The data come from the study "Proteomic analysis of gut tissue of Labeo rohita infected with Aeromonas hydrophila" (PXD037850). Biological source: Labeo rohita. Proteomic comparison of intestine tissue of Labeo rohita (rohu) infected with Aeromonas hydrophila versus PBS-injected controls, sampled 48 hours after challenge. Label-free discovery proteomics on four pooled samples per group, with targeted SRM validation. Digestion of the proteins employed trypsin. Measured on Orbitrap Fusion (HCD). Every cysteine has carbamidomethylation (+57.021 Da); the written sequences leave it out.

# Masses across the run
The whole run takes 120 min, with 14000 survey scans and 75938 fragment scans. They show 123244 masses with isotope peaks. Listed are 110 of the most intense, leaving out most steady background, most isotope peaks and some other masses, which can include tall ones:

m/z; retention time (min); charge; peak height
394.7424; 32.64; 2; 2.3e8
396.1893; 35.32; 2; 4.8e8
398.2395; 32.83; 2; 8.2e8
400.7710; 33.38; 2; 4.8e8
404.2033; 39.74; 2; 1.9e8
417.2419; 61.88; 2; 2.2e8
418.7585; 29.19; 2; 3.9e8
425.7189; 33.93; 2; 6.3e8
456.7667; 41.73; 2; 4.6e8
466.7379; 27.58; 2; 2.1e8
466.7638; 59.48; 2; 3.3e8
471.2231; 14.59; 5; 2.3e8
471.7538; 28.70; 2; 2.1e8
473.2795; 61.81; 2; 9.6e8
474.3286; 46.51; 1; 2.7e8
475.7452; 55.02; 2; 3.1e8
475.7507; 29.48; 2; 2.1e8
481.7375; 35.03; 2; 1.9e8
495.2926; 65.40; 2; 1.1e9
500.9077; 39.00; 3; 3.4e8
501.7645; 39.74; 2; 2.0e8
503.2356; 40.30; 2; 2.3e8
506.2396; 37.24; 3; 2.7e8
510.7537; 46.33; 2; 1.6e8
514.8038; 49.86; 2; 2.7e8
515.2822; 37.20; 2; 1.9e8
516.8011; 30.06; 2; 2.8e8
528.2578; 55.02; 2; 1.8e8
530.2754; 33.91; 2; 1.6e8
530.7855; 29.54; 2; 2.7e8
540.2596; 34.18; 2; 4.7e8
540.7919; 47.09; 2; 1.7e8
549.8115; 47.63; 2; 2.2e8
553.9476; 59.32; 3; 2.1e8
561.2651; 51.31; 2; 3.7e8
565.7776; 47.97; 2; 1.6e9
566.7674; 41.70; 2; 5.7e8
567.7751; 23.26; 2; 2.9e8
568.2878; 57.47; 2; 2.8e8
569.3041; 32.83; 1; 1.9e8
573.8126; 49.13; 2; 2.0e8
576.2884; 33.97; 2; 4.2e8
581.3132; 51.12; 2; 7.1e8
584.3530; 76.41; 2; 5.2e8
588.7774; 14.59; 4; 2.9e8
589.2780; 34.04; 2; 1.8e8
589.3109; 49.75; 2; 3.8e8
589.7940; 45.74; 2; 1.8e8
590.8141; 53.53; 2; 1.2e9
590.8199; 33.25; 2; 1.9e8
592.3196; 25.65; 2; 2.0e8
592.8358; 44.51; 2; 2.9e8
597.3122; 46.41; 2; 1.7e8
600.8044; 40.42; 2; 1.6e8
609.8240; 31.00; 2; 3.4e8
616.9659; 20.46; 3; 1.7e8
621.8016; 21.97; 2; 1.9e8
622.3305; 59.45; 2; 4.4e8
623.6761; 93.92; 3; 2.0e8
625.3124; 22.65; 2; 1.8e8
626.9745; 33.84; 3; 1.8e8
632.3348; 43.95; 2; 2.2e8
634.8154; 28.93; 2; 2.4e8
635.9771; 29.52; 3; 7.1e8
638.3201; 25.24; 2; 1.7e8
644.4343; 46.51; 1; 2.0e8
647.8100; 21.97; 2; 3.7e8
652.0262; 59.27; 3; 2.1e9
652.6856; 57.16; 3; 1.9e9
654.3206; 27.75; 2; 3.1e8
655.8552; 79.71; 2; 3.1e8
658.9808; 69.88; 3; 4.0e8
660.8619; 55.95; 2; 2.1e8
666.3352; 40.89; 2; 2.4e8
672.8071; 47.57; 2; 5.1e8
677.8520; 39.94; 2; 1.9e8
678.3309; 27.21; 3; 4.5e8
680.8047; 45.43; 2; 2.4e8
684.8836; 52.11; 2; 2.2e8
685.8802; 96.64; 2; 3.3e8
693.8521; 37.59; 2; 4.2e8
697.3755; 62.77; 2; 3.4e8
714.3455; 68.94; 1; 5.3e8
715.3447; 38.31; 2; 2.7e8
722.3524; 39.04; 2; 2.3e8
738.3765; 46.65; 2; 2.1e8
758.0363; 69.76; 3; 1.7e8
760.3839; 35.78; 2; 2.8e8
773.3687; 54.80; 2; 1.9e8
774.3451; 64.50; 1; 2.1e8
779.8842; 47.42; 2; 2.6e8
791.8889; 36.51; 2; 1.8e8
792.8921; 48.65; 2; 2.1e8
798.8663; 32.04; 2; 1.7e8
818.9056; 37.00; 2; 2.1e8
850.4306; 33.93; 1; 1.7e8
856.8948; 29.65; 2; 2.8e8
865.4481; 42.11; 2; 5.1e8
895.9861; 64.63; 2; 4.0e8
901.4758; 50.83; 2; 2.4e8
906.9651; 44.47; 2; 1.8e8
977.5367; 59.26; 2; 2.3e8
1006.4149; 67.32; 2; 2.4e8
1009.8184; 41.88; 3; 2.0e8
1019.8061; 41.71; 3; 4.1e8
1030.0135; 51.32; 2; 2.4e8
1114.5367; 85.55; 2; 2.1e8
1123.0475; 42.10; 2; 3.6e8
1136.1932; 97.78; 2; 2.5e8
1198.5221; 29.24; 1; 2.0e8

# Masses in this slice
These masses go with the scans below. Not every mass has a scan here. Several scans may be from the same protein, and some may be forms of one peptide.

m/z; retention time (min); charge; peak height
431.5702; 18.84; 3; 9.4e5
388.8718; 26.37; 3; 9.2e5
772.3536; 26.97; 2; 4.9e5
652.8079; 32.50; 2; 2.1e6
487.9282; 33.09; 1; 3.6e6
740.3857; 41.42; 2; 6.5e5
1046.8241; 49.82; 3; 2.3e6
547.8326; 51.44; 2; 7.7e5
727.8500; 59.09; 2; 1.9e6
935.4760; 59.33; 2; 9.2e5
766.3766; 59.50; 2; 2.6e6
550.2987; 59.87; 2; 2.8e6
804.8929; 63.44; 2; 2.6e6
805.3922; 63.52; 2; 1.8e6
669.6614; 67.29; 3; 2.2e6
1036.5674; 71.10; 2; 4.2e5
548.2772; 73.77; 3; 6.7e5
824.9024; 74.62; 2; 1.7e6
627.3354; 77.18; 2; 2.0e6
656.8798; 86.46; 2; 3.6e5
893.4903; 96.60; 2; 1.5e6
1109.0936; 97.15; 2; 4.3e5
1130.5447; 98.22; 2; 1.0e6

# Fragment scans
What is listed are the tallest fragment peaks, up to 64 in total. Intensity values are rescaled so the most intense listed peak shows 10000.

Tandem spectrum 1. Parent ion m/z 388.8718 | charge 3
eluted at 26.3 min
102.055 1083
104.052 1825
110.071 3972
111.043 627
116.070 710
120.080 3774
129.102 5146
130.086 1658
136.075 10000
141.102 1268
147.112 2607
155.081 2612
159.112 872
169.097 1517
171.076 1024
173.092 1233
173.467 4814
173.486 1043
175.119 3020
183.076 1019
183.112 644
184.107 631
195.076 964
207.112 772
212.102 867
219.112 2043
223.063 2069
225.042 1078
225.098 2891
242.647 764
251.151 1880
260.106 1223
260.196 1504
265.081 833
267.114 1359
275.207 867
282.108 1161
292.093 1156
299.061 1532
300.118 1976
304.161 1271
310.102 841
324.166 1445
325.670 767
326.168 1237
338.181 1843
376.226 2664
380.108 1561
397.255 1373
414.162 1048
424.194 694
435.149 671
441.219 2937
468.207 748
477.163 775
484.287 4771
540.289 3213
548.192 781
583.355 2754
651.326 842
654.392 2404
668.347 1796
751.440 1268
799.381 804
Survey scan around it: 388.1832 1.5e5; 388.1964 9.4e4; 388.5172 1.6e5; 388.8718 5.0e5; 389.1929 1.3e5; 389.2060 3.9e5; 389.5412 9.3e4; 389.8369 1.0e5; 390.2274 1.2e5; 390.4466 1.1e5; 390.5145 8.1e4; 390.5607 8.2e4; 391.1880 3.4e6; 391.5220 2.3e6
Assigned peaks: 110.071 [imm H]; 129.102 [y(1)-18]; 130.086 [y(1)-17]; 147.112 [y(1)]; 184.107 [a(2)]; 195.076 [b(2)-17]; 212.102 [b(2)]; 242.647 [y(4)(2+)]; 260.196 [y(2)]; 282.108 [b(3)-17]; 300.118 [internal PSD]; 324.166 [internal VSH]; 338.181 [internal SHL]; 376.226 [y(7)(2+)]; 397.255 [y(3)]; 414.162 [b(4)]; 468.207 [internal PSDPA]; 484.287 [y(4)]; 583.355 [y(5)]; 654.392 [y(6)]; 751.440 [y(7)]
Best candidate: NPSDPAVSHLK (99%)

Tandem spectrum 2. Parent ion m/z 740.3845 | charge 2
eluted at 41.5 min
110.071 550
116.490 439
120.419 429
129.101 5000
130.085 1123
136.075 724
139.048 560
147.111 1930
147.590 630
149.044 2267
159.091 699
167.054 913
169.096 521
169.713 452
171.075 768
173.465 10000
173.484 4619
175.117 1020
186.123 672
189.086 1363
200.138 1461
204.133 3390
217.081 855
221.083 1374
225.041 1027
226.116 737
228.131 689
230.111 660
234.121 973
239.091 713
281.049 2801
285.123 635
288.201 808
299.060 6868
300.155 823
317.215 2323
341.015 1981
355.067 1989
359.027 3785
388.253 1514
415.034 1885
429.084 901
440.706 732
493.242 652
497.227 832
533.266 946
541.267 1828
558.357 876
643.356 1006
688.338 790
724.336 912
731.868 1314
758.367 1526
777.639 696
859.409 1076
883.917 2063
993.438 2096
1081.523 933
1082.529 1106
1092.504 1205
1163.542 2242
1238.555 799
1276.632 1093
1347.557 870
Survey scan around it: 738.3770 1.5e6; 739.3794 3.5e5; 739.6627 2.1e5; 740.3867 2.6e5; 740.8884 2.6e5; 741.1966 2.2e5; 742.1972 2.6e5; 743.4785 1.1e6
Assigned peaks: 129.101 [y(1)-18]; 130.085 [y(1)-17]; 136.075 [imm Y]; 147.111 [y(1)]; 186.123 [y(2)-18]; 204.133 [y(2)]; 317.215 [y(3)]; 388.253 [y(4)]; 497.227 [b(8)(2+)]; 558.357 [y(6)]; 731.868 [parent-17(2+)]; 993.438 [b(8)]; 1092.504 [b(9)]; 1163.542 [b(10)]; 1276.632 [b(11)]
Best candidate: KLENCNYAVALGK (99%)

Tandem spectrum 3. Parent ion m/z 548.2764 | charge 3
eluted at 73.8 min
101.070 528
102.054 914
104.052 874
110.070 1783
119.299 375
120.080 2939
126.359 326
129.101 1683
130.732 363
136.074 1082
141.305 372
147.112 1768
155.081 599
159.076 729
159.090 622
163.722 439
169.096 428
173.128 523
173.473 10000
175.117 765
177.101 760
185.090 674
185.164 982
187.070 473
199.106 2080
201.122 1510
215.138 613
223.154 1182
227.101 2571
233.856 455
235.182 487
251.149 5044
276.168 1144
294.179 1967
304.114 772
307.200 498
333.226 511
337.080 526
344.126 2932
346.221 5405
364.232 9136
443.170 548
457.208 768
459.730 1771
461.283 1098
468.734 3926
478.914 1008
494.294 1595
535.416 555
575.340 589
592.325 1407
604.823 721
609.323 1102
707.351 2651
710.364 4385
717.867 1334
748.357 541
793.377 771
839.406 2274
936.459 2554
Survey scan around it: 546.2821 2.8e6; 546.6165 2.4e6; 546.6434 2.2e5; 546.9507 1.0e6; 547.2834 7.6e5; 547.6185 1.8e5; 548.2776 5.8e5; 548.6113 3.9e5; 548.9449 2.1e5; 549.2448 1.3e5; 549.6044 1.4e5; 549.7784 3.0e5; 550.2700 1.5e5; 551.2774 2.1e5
Assigned peaks: 102.054 [imm E]; 104.052 [imm M]; 110.070 [imm H]; 120.080 [imm F]; 129.101 [y(1)-18]; 147.112 [y(1)]; 173.128 [internal SL-28]; 199.106 [internal PE-28]; 201.122 [internal SL]; 223.154 [a(2)]; 227.101 [internal PE]; 251.149 [b(2)]; 276.168 [y(2)-18]; 294.179 [y(2)]; 304.114 [internal TDS]; 344.126 [internal PMD]; 346.221 [b(3)-18]; 364.232 [b(3)]; 457.208 [internal IPMD]; 459.730 [y(8)-18(2+)]; 461.283 [b(4)]; 468.734 [y(8)(2+)]; 494.294 [y(4)]; 592.325 [b(5)]; 609.323 [y(5)]; 707.351 [b(6)]; 710.364 [y(6)]; 839.406 [y(7)]; 936.459 [y(8)]
Best candidate: HLIPMDPETDSLFK (99%)

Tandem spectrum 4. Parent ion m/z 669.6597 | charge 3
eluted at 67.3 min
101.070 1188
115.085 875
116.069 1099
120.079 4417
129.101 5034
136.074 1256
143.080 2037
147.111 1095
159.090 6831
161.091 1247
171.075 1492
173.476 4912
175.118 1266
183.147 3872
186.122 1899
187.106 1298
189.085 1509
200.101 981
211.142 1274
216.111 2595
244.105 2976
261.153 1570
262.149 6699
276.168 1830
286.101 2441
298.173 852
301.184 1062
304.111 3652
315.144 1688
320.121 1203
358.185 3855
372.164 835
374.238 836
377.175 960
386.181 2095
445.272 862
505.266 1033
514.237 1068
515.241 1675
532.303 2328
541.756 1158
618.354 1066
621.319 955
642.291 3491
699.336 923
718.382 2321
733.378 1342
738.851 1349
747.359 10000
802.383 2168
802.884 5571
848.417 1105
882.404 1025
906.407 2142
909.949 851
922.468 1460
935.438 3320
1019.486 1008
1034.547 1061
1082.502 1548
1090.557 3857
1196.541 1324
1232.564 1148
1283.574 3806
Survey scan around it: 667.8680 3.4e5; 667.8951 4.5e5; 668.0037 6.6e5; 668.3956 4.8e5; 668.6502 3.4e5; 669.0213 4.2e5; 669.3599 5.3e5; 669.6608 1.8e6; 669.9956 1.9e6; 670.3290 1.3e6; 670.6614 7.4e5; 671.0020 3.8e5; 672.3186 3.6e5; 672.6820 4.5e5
Assigned peaks: 101.070 [imm Q]; 115.085 [a(2)]; 120.079 [imm F]; 143.080 [b(2)]; 159.090 [imm W]; 175.118 [y(1)]; 183.147 [internal PI-28]; 200.101 [b(3)]; 211.142 [internal PI]; 216.111 [internal GW-28]; 244.105 [internal GW]; 262.149 [y(2)]; 298.173 [internal PIS]; 315.144 [internal WQ]; 358.185 [y(6)-18(2+)]; 372.164 [internal GWQ]; 377.175 [y(3)]; 386.181 [b(4)]; 505.266 [y(4)]; 514.237 [b(5)]; 541.756 [y(9)(2+)]; 618.354 [y(5)]; 642.291 [y(11)(2+)]; 733.378 [y(6)]; 738.851 [y(13)-17(2+)]; 747.359 [y(13)(2+)]; 802.383 [y(14)-18(2+)]; 802.884 [y(14)-17(2+)]; 935.438 [y(8)]; 1082.502 [y(9)]; 1196.541 [y(10)]; 1283.574 [y(11)]
Best candidate: AAGWQPISNFSDDIKDSR (99%)

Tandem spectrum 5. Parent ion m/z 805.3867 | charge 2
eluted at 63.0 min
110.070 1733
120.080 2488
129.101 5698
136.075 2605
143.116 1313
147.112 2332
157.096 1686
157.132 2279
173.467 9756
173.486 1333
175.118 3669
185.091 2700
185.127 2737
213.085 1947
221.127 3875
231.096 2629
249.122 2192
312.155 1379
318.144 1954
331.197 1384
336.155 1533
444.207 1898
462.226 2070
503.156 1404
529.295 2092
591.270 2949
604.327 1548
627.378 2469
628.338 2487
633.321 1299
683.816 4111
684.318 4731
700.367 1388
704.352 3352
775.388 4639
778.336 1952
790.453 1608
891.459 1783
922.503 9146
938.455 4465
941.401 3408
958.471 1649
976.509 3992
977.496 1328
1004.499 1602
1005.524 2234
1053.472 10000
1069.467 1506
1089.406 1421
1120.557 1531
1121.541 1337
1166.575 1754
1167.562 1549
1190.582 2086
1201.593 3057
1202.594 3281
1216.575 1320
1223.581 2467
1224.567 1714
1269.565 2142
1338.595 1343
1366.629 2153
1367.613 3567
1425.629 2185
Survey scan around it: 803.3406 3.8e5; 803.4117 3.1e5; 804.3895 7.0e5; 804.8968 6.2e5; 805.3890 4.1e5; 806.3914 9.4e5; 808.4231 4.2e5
Assigned peaks: 136.075 [imm Y]; 157.132 [a(2)]; 175.118 [y(1)]; 185.127 [b(2)]; 444.207 [b(5)]; 462.226 [y(4)]; 591.270 [y(5)]; 704.352 [y(6)]; 775.388 [y(7)]; 938.455 [y(8)]; 1053.472 [y(9)]; 1166.575 [y(10)]; 1223.581 [y(11)]; 1338.595 [y(12)]; 1425.629 [y(13)]
Best candidate: LASN(deam)GIDYAIEGETR (98%)

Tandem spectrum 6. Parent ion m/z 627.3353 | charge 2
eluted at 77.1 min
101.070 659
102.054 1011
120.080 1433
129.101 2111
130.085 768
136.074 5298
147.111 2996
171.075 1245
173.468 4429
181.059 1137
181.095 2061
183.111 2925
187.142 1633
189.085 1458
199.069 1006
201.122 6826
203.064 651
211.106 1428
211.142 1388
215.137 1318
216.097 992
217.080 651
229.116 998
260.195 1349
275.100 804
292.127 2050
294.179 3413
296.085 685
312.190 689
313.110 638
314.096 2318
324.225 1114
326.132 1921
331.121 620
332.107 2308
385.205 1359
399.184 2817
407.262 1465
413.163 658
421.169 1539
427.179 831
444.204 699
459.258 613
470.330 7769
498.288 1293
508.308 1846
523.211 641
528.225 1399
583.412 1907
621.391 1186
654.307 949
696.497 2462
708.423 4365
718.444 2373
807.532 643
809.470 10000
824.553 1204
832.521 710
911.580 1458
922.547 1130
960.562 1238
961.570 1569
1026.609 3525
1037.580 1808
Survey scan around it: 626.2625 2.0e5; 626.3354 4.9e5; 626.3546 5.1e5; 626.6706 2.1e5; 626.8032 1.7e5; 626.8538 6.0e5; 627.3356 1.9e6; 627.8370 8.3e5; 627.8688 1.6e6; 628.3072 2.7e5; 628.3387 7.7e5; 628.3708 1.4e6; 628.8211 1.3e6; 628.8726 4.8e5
Assigned peaks: 102.054 [a(1)]; 120.080 [imm F]; 129.101 [y(1)-18]; 130.085 [y(1)-17]; 147.111 [y(1)]; 189.085 [a(2)]; 199.069 [b(2)-18]; 217.080 [b(2)]; 294.179 [y(2)]; 314.096 [b(3)-18]; 332.107 [b(3)]; 407.262 [y(3)]; 427.179 [b(4)-18]; 508.308 [y(4)]; 528.225 [b(5)-18]; 621.391 [y(5)]; 708.423 [y(6)]; 809.470 [y(7)]; 922.547 [y(8)]; 1037.580 [y(9)]
Best candidate: ESDITSLTIFK (99%)
Further peaks fit a co-eluting peptide: EVDSQLLPLIK/2 at m/z 627.87, with 229.116 [b(2)]; 260.195 [y(2)]; 470.330 [y(4)]; 583.412 [y(5)]; 696.497 [y(6)]; 824.553 [y(7)]; 911.580 [y(8)]; 1026.609 [y(9)]

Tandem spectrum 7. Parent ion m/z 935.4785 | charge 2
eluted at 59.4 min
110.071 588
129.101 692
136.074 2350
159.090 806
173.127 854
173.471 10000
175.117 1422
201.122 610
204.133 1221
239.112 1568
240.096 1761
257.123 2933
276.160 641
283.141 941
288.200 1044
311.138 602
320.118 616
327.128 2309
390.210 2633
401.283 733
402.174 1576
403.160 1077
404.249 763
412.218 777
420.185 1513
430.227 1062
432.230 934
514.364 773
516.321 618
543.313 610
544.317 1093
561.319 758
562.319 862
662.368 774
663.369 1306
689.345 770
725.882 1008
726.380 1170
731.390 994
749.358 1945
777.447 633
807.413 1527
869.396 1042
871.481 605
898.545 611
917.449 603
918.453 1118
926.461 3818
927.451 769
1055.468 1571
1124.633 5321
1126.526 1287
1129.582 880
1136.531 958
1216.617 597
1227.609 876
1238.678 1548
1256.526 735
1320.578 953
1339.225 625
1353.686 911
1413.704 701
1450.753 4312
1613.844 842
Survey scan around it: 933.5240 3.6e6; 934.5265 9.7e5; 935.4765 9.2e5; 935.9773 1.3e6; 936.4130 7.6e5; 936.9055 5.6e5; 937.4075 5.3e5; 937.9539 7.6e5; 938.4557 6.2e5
Assigned peaks: 136.074 [imm Y]; 175.117 [y(1)]; 239.112 [b(2)-18]; 240.096 [b(2)-17]; 257.123 [b(2)]; 288.200 [y(2)]; 327.128 [internal PDN]; 401.283 [y(3)]; 402.174 [b(3)-18]; 403.160 [b(3)-17]; 420.185 [b(3)]; 514.364 [y(4)]; 725.882 [y(12)(2+)]; 726.380 [y(12)(2+) isotope]; 807.413 [y(13)(2+)]; 898.545 [y(7)]; 926.461 [parent-18(2+)]; 1124.633 [y(9)]; 1238.678 [y(10)]; 1353.686 [y(11)]; 1450.753 [y(12)]
Best candidate: QQYPDNPEQQQLLIR (99%)

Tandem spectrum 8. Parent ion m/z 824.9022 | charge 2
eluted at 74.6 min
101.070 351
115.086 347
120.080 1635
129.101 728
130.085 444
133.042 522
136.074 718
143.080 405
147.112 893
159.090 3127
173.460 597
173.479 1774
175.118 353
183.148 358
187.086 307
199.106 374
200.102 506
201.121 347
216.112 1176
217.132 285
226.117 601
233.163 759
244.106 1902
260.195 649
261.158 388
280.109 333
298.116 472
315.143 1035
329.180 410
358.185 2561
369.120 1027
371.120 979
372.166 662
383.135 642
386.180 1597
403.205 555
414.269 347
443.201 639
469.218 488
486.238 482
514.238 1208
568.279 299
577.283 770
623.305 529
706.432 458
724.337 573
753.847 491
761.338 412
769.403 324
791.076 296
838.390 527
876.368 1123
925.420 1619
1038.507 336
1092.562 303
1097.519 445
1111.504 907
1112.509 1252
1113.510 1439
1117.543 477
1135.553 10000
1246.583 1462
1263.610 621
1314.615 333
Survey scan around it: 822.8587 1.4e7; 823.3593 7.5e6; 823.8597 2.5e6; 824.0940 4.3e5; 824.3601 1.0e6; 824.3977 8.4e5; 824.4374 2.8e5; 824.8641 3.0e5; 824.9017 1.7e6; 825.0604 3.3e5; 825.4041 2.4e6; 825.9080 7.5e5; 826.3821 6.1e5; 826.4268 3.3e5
Relative to scan 4, this peptide measures about 358.17 Da lighter. The peaks in common include scan 4's b(2), b(3), b(4) and b(5). Moved by the same mass, divided by the ion's charge: that scan's y(8) to 577.283 (y(5) here), y(9) to 724.337 (y(6) here), y(10) to 838.390 (y(7) here), y(11) to 925.420 (y(8) here), y(13)(2+) to 568.279 (y(10)(2+) here).
Assigned peaks: 101.070 [imm Q]; 115.086 [a(2)]; 120.080 [imm F]; 129.101 [y(1)-18]; 130.085 [y(1)-17]; 143.080 [b(2)]; 147.112 [y(1)]; 159.090 [imm W]; 200.102 [b(3)]; 201.121 [internal IS]; 216.112 [internal GW-28]; 226.117 [internal QP]; 244.106 [internal GW]; 260.195 [y(2)]; 315.143 [internal WQ]; 358.185 [a(4)]; 372.166 [internal GWQ]; 386.180 [b(4)]; 443.201 [internal AGWQ]; 469.218 [internal GWQP]; 514.238 [b(5)]; 568.279 [y(10)(2+)]; 577.283 [y(5)]; 623.305 [y(11)-18(2+)]; 724.337 [y(6)]; 838.390 [y(7)]; 925.420 [y(8)]; 1038.507 [y(9)]; 1117.543 [y(10)-18]; 1135.553 [y(10)]; 1246.583 [y(11)-17]; 1263.610 [y(11)]
Best candidate: AAGWQPISNFSDDIK (99%)

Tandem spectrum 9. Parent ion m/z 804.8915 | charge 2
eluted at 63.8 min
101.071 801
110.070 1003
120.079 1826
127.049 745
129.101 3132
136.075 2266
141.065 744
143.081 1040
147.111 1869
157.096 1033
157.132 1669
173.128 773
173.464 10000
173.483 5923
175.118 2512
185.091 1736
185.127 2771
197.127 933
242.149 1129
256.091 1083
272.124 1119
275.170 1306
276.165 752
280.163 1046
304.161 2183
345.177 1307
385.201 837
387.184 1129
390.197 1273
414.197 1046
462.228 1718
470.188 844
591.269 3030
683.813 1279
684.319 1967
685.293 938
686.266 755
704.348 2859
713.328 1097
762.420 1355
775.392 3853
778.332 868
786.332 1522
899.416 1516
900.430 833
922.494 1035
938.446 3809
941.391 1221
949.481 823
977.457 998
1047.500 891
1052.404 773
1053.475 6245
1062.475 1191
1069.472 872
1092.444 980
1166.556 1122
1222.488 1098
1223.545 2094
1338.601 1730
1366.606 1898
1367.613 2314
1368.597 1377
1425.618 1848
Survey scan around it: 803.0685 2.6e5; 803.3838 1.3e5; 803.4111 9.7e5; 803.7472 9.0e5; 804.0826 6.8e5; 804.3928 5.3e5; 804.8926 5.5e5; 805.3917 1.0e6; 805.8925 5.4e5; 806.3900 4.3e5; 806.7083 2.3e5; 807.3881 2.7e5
Against scan 5, this peptide measures about 0.99 Da lighter. Shared peaks include that scan's y(1), y(4), y(5), y(6), y(7), y(8), y(9) and y(10).
Assigned peaks: 136.075 [imm Y]; 157.132 [a(2)]; 175.118 [y(1)]; 185.127 [b(2)]; 276.165 [y(2)]; 462.228 [y(4)]; 591.269 [y(5)]; 704.348 [y(6)]; 775.392 [y(7)]; 938.446 [y(8)]; 1053.475 [y(9)]; 1166.556 [y(10)]
Best candidate: LASNGIDYAIEGETR (90%)

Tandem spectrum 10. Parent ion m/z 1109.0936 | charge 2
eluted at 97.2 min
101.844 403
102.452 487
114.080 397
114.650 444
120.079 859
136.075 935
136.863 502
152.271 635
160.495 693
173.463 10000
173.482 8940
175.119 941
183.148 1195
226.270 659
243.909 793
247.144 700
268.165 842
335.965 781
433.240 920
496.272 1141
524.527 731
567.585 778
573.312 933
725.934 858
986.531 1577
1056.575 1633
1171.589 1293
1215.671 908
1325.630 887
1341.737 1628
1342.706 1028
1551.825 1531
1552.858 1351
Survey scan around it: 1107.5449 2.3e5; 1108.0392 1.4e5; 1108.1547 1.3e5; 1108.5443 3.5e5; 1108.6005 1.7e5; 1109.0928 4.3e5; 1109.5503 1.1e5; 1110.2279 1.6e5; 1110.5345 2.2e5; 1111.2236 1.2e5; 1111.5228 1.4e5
Assigned peaks: 120.079 [imm F]; 136.075 [imm Y]; 247.144 [b(2)]; 268.165 [internal PIG]; 433.240 [y(4)]; 496.272 [internal PIGID]; 1056.575 [y(9)]; 1171.589 [y(10)]; 1341.737 [y(12)]; 1551.825 [y(14)]
Best candidate: VFTGPYPIGIDPIWNIATNK as its M+1 isotope (90%)

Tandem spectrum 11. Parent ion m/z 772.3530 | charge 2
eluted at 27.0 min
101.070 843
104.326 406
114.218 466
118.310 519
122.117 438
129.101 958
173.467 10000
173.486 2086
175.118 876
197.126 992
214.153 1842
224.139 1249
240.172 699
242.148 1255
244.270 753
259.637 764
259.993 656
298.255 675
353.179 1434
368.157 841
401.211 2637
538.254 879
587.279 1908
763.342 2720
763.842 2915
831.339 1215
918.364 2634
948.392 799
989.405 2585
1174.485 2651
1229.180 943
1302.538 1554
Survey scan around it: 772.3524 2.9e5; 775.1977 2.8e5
Assigned peaks: 101.070 [a(1)]; 175.118 [y(1)]; 214.153 [a(2)]; 224.139 [b(2)-18]; 242.148 [b(2)]; 353.179 [b(3)-17]; 401.211 [y(3)]; 538.254 [b(5)-17]; 587.279 [y(5)]; 763.342 [parent-18(2+)]; 763.842 [parent-17(2+)]; 831.339 [y(7)]; 918.364 [y(8)]; 989.405 [y(9)]; 1174.485 [y(11)]; 1302.538 [y(12)]
Best candidate: QLQGQASEDGEPER (99%)

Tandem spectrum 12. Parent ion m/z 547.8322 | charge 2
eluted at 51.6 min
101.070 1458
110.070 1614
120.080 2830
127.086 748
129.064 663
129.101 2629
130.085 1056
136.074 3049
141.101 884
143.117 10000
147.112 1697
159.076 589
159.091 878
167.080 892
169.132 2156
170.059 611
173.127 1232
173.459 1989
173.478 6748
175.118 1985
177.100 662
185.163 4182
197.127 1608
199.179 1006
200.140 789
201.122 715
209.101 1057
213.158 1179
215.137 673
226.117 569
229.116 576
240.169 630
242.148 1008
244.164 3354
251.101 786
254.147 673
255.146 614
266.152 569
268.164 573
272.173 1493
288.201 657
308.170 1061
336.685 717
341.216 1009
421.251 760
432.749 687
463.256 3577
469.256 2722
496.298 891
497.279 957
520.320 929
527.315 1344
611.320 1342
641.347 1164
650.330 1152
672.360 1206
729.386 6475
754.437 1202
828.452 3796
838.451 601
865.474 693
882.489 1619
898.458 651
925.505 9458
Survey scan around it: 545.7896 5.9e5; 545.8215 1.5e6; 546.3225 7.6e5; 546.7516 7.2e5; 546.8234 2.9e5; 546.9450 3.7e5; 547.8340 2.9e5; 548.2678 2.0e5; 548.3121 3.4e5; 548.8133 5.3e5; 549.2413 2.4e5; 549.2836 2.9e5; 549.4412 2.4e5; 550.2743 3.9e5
Assigned peaks: 101.070 [imm Q]; 129.101 [y(1)-18]; 130.085 [y(1)-17]; 147.112 [y(1)]; 185.163 [a(2)]; 213.158 [b(2)]; 244.164 [y(2)]; 341.216 [b(3)]; 432.749 [y(8)-18(2+)]; 527.315 [y(5)]; 754.437 [y(7)]; 865.474 [y(8)-17]
Best candidate: VLQLNPSVPK (85%)

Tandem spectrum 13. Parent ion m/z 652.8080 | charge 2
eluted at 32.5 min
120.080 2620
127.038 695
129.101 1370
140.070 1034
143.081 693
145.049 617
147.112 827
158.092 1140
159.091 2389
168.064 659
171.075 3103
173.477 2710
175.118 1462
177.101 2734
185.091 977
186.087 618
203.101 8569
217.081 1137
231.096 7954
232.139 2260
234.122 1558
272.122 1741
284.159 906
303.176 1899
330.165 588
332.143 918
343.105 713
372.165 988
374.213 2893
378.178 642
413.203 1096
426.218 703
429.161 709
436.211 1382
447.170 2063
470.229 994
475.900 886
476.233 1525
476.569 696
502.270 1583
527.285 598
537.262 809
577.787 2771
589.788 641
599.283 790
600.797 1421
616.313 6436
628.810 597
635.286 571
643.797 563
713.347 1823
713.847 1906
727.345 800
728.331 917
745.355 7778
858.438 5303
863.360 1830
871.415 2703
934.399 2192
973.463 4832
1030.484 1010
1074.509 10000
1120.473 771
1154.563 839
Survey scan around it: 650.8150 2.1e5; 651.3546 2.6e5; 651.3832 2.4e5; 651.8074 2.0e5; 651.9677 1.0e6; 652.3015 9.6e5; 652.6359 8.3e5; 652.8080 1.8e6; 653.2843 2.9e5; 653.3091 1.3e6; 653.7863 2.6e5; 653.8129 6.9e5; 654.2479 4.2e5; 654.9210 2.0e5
Assigned peaks: 143.081 [internal AA]; 158.092 [y(1)-17]; 175.118 [y(1)]; 203.101 [a(2)]; 217.081 [internal TD]; 231.096 [b(2)]; 232.139 [y(2)]; 303.176 [y(3)]; 330.165 [internal TDL]; 332.143 [b(3)]; 374.213 [y(4)]; 429.161 [b(4)-18]; 447.170 [b(4)]; 502.270 [y(5)]; 599.283 [y(6)-17]; 616.313 [y(6)]; 643.797 [parent-18(2+)]; 727.345 [y(7)-18]; 728.331 [y(7)-17]; 745.355 [y(7)]; 858.438 [y(8)]; 973.463 [y(9)]; 1074.509 [y(10)]
Best candidate: TETDLENQAAGR (99%)

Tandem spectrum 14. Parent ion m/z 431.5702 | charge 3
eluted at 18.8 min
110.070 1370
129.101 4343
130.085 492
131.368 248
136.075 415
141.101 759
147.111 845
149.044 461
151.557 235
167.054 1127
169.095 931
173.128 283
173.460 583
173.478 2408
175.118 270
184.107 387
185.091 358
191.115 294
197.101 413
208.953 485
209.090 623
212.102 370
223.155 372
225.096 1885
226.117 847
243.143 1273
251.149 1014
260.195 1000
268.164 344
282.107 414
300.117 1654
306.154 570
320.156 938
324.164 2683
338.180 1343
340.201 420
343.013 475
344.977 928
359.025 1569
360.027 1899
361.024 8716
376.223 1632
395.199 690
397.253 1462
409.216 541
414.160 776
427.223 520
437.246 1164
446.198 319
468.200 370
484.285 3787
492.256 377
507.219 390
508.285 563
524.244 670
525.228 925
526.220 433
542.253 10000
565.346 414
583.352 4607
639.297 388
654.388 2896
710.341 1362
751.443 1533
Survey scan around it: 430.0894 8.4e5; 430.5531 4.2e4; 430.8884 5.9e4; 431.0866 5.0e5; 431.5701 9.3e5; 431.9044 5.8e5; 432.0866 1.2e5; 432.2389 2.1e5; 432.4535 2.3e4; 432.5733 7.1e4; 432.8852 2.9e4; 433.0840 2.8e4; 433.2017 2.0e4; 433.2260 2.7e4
Compared with scan 1, this peptide measures about 128.10 Da heavier. Recurring here: scan 1's y(1), y(2), y(3), y(4), y(5), y(6), y(7) and y(7)(2+). Moved by the same mass: that scan's b(4) to 542.253 (b(5) here).
Assigned peaks: 110.070 [imm H]; 129.101 [y(1)-18]; 130.085 [y(1)-17]; 141.101 [internal PA-28]; 147.111 [y(1)]; 169.095 [internal PA]; 184.107 [internal NP-28]; 185.091 [internal PS]; 197.101 [internal SH-28]; 212.102 [internal NP]; 223.155 [internal HL-28]; 225.096 [internal SH]; 226.117 [b(2)-17]; 243.143 [b(2)]; 251.149 [internal HL]; 260.195 [y(2)]; 268.164 [internal PAV]; 282.107 [internal PSD-18]; 300.117 [internal PSD]; 306.154 [internal VSH-18]; 320.156 [b(6)(2+)]; 324.164 [internal VSH]; 338.180 [internal SHL]; 376.223 [y(7)(2+)]; 395.199 [internal AVSH]; 397.253 [y(3)]; 409.216 [b(4)-18]; 414.160 [internal NPSD]; 427.223 [b(4)]; 437.246 [internal VSHL]; 484.285 [y(4)]; 492.256 [internal PAVSH]; 524.244 [b(5)-18]; 525.228 [b(5)-17]; 542.253 [b(5)]; 565.346 [y(5)-18]; 583.352 [y(5)]; 654.388 [y(6)]; 710.341 [b(7)]; 751.443 [y(7)]
Best candidate: KNPSDPAVSHLK (99%)

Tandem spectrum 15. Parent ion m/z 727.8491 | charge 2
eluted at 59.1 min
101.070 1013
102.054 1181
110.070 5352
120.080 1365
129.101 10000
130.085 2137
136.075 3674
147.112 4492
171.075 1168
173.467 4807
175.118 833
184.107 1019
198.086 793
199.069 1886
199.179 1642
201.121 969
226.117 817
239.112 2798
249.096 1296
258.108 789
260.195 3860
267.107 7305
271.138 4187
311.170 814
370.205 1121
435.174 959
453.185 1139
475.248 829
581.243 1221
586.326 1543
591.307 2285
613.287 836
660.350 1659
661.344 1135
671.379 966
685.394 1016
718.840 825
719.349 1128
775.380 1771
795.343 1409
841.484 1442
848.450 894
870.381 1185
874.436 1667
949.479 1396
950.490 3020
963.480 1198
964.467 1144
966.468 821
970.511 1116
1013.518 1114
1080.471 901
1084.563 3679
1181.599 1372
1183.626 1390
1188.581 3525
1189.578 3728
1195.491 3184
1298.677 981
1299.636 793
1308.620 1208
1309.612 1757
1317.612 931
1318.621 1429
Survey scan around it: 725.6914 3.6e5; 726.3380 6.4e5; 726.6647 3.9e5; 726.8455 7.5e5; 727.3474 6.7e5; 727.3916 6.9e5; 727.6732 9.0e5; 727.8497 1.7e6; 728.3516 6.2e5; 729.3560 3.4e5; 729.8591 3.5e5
Assigned peaks: 101.070 [imm Q]; 102.054 [a(1)]; 129.101 [y(1)-18]; 130.085 [y(1)-17]; 136.075 [imm Y]; 147.112 [y(1)]; 199.069 [b(2)-18]; 260.195 [y(2)]; 591.307 [y(5)]; 718.840 [parent-18(2+)]; 719.349 [y(6)]; 1080.471 [b(9)]; 1195.491 [b(10)]; 1308.620 [y(11)-17]
Best candidate: ESVKYEQTDDIK (90%)

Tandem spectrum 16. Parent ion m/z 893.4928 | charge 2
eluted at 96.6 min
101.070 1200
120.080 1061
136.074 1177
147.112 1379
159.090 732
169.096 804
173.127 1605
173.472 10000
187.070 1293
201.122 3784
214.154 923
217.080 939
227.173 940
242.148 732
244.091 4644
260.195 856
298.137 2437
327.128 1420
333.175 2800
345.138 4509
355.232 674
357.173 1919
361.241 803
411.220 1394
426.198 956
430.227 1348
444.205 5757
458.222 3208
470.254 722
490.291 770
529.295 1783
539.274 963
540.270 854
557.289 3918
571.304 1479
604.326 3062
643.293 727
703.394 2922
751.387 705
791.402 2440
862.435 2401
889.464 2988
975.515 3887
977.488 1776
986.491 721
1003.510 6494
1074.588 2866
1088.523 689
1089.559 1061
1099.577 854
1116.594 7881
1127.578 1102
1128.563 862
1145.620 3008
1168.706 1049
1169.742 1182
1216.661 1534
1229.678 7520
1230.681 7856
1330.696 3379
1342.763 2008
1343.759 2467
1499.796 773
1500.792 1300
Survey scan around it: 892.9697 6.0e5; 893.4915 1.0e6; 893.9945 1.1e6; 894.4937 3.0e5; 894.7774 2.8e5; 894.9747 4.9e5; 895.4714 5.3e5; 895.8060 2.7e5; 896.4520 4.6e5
Assigned peaks: 101.070 [imm Q]; 147.112 [y(1)]; 159.090 [imm W]; 173.127 [a(2)]; 201.122 [b(2)]; 214.154 [internal QI-28]; 217.080 [internal TD]; 227.173 [internal II]; 242.148 [internal QI]; 244.091 [internal DQ]; 260.195 [y(2)]; 298.137 [b(3)-18]; 327.128 [internal TDQ-18]; 345.138 [internal TDQ]; 355.232 [internal QII]; 357.173 [internal DQI]; 361.241 [y(3)]; 426.198 [b(4)-18]; 444.205 [b(4)]; 458.222 [internal TDQI]; 470.254 [internal DQII]; 529.295 [a(5)]; 539.274 [b(5)-18]; 557.289 [b(5)]; 604.326 [y(5)]; 703.394 [y(6)]; 889.464 [y(7)]; 986.491 [y(8)-17]; 1003.510 [y(8)]; 1099.577 [y(9)-17]; 1116.594 [y(9)]; 1229.678 [y(10)]; 1230.681 [y(10) isotope]; 1342.763 [y(11)]; 1343.759 [y(11) isotope]
Best candidate: VTDQIIINWVNETLK (99%)

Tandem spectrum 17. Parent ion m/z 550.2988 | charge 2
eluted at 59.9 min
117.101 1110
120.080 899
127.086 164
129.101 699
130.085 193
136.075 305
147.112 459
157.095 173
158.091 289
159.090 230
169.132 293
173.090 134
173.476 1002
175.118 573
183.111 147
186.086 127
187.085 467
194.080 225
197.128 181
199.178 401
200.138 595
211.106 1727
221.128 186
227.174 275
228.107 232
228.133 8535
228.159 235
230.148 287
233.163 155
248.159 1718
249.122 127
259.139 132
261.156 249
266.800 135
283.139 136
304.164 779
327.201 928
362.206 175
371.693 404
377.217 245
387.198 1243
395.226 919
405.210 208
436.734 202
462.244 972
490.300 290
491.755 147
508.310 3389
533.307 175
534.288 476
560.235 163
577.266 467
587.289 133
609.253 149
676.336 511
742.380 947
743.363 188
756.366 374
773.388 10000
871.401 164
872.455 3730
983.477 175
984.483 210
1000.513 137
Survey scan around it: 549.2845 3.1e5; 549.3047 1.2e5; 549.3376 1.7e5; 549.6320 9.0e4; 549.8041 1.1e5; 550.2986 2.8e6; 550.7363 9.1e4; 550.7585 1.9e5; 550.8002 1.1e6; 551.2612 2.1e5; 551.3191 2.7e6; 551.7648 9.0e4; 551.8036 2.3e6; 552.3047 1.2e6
Assigned peaks: 158.091 [y(1)-17]; 159.090 [imm W]; 169.132 [internal VP-28]; 175.118 [y(1)]; 197.128 [internal VP]; 200.138 [a(2)]; 211.106 [b(2)-17]; 228.133 [b(2)]; 259.139 [y(2)-17]; 327.201 [b(3)]; 387.198 [y(6)(2+)]; 436.734 [y(7)(2+)]; 462.244 [y(3)]; 491.755 [y(8)-18(2+)]; 577.266 [y(4)]; 676.336 [y(5)]; 756.366 [y(6)-17]; 773.388 [y(6)]; 872.455 [y(7)]; 1000.513 [y(8)]
Best candidate: VQVPVDWTR (99%)

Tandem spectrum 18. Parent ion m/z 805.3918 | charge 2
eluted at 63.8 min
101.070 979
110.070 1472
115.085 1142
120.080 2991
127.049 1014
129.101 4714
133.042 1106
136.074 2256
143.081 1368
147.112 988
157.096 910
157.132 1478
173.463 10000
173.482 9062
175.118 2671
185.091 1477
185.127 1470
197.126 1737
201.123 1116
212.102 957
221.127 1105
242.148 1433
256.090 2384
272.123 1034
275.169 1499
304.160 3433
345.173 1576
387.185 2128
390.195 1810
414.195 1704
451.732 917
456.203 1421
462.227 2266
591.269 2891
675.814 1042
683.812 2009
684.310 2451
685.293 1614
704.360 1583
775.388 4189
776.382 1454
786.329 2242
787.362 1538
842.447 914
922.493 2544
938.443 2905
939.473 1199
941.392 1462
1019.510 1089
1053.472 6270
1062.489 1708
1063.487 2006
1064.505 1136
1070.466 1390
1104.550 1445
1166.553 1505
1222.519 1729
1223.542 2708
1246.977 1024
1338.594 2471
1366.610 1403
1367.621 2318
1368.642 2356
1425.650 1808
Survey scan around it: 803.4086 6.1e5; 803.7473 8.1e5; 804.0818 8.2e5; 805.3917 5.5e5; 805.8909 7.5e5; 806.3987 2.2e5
Same precursor as scan 5. Shared peaks include scan 5's y(5), y(6), y(7), y(8), y(9), y(10), y(12) and y(13).
Assigned peaks: 136.074 [imm Y]; 157.132 [a(2)]; 175.118 [y(1)]; 185.127 [b(2)]; 387.185 [b(4)]; 462.227 [y(4)]; 591.269 [y(5)]; 704.360 [y(6)]; 775.388 [y(7)]; 938.443 [y(8)]; 1019.510 [b(10)]; 1053.472 [y(9)]; 1166.553 [y(10)]; 1338.594 [y(12)]; 1425.650 [y(13)]
Best candidate: LASN(deam)GIDYAIEGETR (99%)

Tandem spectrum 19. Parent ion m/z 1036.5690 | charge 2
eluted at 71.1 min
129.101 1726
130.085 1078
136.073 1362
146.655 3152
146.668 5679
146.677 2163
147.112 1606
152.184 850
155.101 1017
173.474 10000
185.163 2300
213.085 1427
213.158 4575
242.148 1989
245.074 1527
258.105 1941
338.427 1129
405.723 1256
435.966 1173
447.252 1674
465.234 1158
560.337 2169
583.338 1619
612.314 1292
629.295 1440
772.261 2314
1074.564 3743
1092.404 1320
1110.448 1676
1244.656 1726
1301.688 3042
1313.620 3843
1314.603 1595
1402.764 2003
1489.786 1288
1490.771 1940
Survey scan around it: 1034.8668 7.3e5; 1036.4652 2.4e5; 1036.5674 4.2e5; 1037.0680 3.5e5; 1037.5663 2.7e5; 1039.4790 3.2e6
Assigned peaks: 129.101 [y(1)-18]; 130.085 [y(1)-17]; 147.112 [y(1)]; 185.163 [a(2)]; 213.158 [b(2)]; 447.252 [y(4)]; 560.337 [y(5)]; 583.338 [b(5)]; 1074.564 [y(10)]; 1244.656 [y(12)]; 1301.688 [y(13)]; 1402.764 [y(14)]; 1489.786 [y(15)]
Best candidate: VLLQESTGGISQEAVLSNVK (90%)

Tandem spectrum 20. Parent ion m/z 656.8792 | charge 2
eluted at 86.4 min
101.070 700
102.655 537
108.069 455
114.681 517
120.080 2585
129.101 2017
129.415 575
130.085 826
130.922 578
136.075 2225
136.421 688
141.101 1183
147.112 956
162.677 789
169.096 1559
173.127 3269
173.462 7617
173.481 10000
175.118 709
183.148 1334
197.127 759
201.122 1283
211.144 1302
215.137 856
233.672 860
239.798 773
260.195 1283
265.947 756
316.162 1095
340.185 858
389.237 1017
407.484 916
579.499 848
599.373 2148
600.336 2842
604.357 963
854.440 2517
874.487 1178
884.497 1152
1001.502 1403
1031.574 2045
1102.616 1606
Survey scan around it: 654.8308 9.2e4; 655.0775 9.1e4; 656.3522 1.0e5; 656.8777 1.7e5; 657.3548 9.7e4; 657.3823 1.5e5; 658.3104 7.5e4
Assigned peaks: 120.080 [imm F]; 129.101 [y(1)-18]; 130.085 [y(1)-17]; 147.112 [y(1)]; 183.148 [a(2)]; 211.144 [b(2)]; 260.195 [y(2)]; 316.162 [internal PAF]; 340.185 [internal PIE]; 389.237 [y(3)]; 599.373 [y(5)]; 600.336 [y(11)(2+)]; 884.497 [y(8)]; 1031.574 [y(9)]; 1102.616 [y(10)]
Best candidate: IPAFGDIPIELK (99%)

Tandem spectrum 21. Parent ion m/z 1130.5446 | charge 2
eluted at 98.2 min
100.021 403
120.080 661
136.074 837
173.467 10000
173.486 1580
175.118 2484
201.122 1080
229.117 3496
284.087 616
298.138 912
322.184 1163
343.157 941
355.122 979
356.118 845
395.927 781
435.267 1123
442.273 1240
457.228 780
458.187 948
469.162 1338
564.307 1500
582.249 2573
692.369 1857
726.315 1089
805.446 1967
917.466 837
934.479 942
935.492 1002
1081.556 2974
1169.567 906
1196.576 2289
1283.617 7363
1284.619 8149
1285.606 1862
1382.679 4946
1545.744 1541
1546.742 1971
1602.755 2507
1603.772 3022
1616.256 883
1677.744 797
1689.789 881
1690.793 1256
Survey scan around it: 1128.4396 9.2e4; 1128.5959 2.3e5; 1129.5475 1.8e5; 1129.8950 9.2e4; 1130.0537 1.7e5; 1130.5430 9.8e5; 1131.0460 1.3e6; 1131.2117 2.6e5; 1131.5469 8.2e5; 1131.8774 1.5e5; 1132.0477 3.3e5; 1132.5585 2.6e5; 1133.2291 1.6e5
Assigned peaks: 120.080 [imm F]; 136.074 [imm Y]; 175.118 [y(1)]; 201.122 [a(2)]; 229.117 [b(2)]; 322.184 [y(2)]; 343.157 [internal IDN]; 435.267 [y(3)]; 457.228 [b(4)]; 458.187 [internal DIDN]; 564.307 [y(4)]; 692.369 [y(5)]; 805.446 [y(6)]; 917.466 [y(7)-17]; 934.479 [y(7)]; 1081.556 [y(8)]; 1196.576 [y(9)]; 1283.617 [y(10)]; 1284.619 [y(10) isotope]; 1382.679 [y(11)]; 1545.744 [y(12)]; 1546.742 [y(12) isotope]; 1602.755 [y(13)]; 1689.789 [y(14)]; 1690.793 [y(14) isotope]
Best candidate: IDIDNSGYVSDFELQELFR (99%)

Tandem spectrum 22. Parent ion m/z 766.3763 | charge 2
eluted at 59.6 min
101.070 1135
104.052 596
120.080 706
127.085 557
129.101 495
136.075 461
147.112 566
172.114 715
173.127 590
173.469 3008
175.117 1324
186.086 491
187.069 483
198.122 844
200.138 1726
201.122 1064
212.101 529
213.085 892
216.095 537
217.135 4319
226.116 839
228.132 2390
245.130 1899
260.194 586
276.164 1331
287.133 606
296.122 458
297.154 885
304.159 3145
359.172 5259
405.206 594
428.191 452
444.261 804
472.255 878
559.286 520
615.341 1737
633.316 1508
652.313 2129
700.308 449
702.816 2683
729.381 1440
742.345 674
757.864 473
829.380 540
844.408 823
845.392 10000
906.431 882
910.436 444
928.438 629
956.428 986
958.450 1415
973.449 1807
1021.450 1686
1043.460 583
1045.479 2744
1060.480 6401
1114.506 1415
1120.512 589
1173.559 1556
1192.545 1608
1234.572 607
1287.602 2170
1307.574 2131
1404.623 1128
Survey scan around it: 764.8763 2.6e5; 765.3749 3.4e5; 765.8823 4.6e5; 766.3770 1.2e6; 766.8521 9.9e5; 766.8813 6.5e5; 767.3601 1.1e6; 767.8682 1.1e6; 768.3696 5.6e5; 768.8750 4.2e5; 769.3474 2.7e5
Assigned peaks: 101.070 [imm Q]; 104.052 [imm M]; 173.127 [internal LS-28]; 175.117 [y(1)]; 198.122 [internal QP-28]; 200.138 [internal IN-28]; 201.122 [internal LS]; 213.085 [internal PD]; 216.095 [internal SQ]; 217.135 [a(2)]; 226.116 [internal QP]; 228.132 [internal IN]; 245.130 [b(2)]; 287.133 [y(2)-17]; 304.159 [y(2)]; 359.172 [b(3)]; 444.261 [a(4)]; 472.255 [b(4)]; 559.286 [b(5)]; 633.316 [y(5)]; 845.392 [y(7)]; 956.428 [y(8)-17]; 973.449 [y(8)]; 1043.460 [y(9)-17]; 1060.480 [y(9)]; 1173.559 [y(10)]; 1287.602 [y(11)]
Best candidate: MINLSQPDTIDER (99%)

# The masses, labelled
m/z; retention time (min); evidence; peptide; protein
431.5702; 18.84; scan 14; KNPSDPAVSHLK; Delta(14)-sterol reductase LBR (A0ABQ8LN83)
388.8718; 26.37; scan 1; NPSDPAVSHLK; Delta(14)-sterol reductase LBR (A0ABQ8LN83)
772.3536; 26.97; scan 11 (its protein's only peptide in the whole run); QLQGQASEDGEPER; Coiled-coil domain-containing protein 12 (A0ABQ8LXR3) (rests on one peptide)
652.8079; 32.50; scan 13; TETDLENQAAGR; Delta(14)-sterol reductase LBR (A0ABQ8LN83)
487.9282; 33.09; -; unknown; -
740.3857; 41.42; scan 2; KLENCNYAVALGK; Plastin-1 (A0A498NV44)
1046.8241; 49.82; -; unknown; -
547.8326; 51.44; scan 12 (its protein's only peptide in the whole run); VLQLNPSVPK; V-type proton ATPase subunit a (A0A498LWC4) (rests on one peptide)
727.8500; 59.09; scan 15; ESVKYEQTDDIK; PR domain zinc finger protein 12 (A0A498MMD9)
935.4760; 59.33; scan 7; QQYPDNPEQQQLLIR; xanthine dehydrogenase (A0A498MQ50)
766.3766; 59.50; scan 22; MINLSQPDTIDER; Plastin-1 (A0A498NV44)
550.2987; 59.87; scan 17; VQVPVDWTR; Plastin-1 (A0A498NV44)
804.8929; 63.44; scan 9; LASNGIDYAIEGETR; Plastin-1 (A0A498NV44)
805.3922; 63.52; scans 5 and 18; LASN(deam)GIDYAIEGETR; Plastin-1 (A0A498NV44)
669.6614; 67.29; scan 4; AAGWQPISNFSDDIKDSR; Plastin-1 (A0A498NV44)
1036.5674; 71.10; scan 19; VLLQESTGGISQEAVLSNVK; PR domain zinc finger protein 12 (A0A498MMD9)
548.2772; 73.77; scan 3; HLIPMDPETDSLFK; Plastin-1 (A0A498NV44)
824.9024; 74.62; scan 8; AAGWQPISNFSDDIK; Plastin-1 (A0A498NV44)
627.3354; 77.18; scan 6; ESDITSLTIFK; Delta(14)-sterol reductase LBR (A0ABQ8LN83)
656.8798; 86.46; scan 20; IPAFGDIPIELK; xanthine dehydrogenase (A0A498MQ50)
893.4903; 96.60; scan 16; VTDQIIINWVNETLK; Plastin-1 (A0A498NV44)
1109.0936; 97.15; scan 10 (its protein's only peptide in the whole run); VFTGPYPIGIDPIWNIATNK as its M+1 isotope; V-type proton ATPase subunit a (A0A498LWC4) (rests on one peptide)
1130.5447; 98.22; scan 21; IDIDNSGYVSDFELQELFR; Plastin-1 (A0A498NV44)

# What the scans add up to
- Scans 1, 6, 13 and 14: 4 peptides of Delta(14)-sterol reductase LBR (H4Q32_014970, A0ABQ8LN83). These scans cover residues 51-61, 150-161 and 508-519 of its 610 residues.
- Scans 2, 3, 4, 5, 8, 9, 16, 17, 18, 21 and 22: 9 peptides of Plastin-1 (ROHU_014347, A0A498NV44). These scans cover residues 23-41, 143-156, 167-179, 281-298, 381-395, 433-441, 456-468 and 516-530 of its 629 residues.
- Scans 7 and 20: 2 peptides of xanthine dehydrogenase (ROHU_007413, A0A498MQ50). These scans cover residues 1093-1104 and 1365-1379 of its 1563 residues.
- Scans 10 and 12: 2 peptides of V-type proton ATPase subunit a (ROHU_029281, A0A498LWC4). These scans cover residues 393-422 of its 727 residues.
- Scans 15 and 19: 2 peptides of PR domain zinc finger protein 12 (ROHU_023328, A0A498MMD9). These scans cover residues 543-562 and 1490-1501 of its 1587 residues.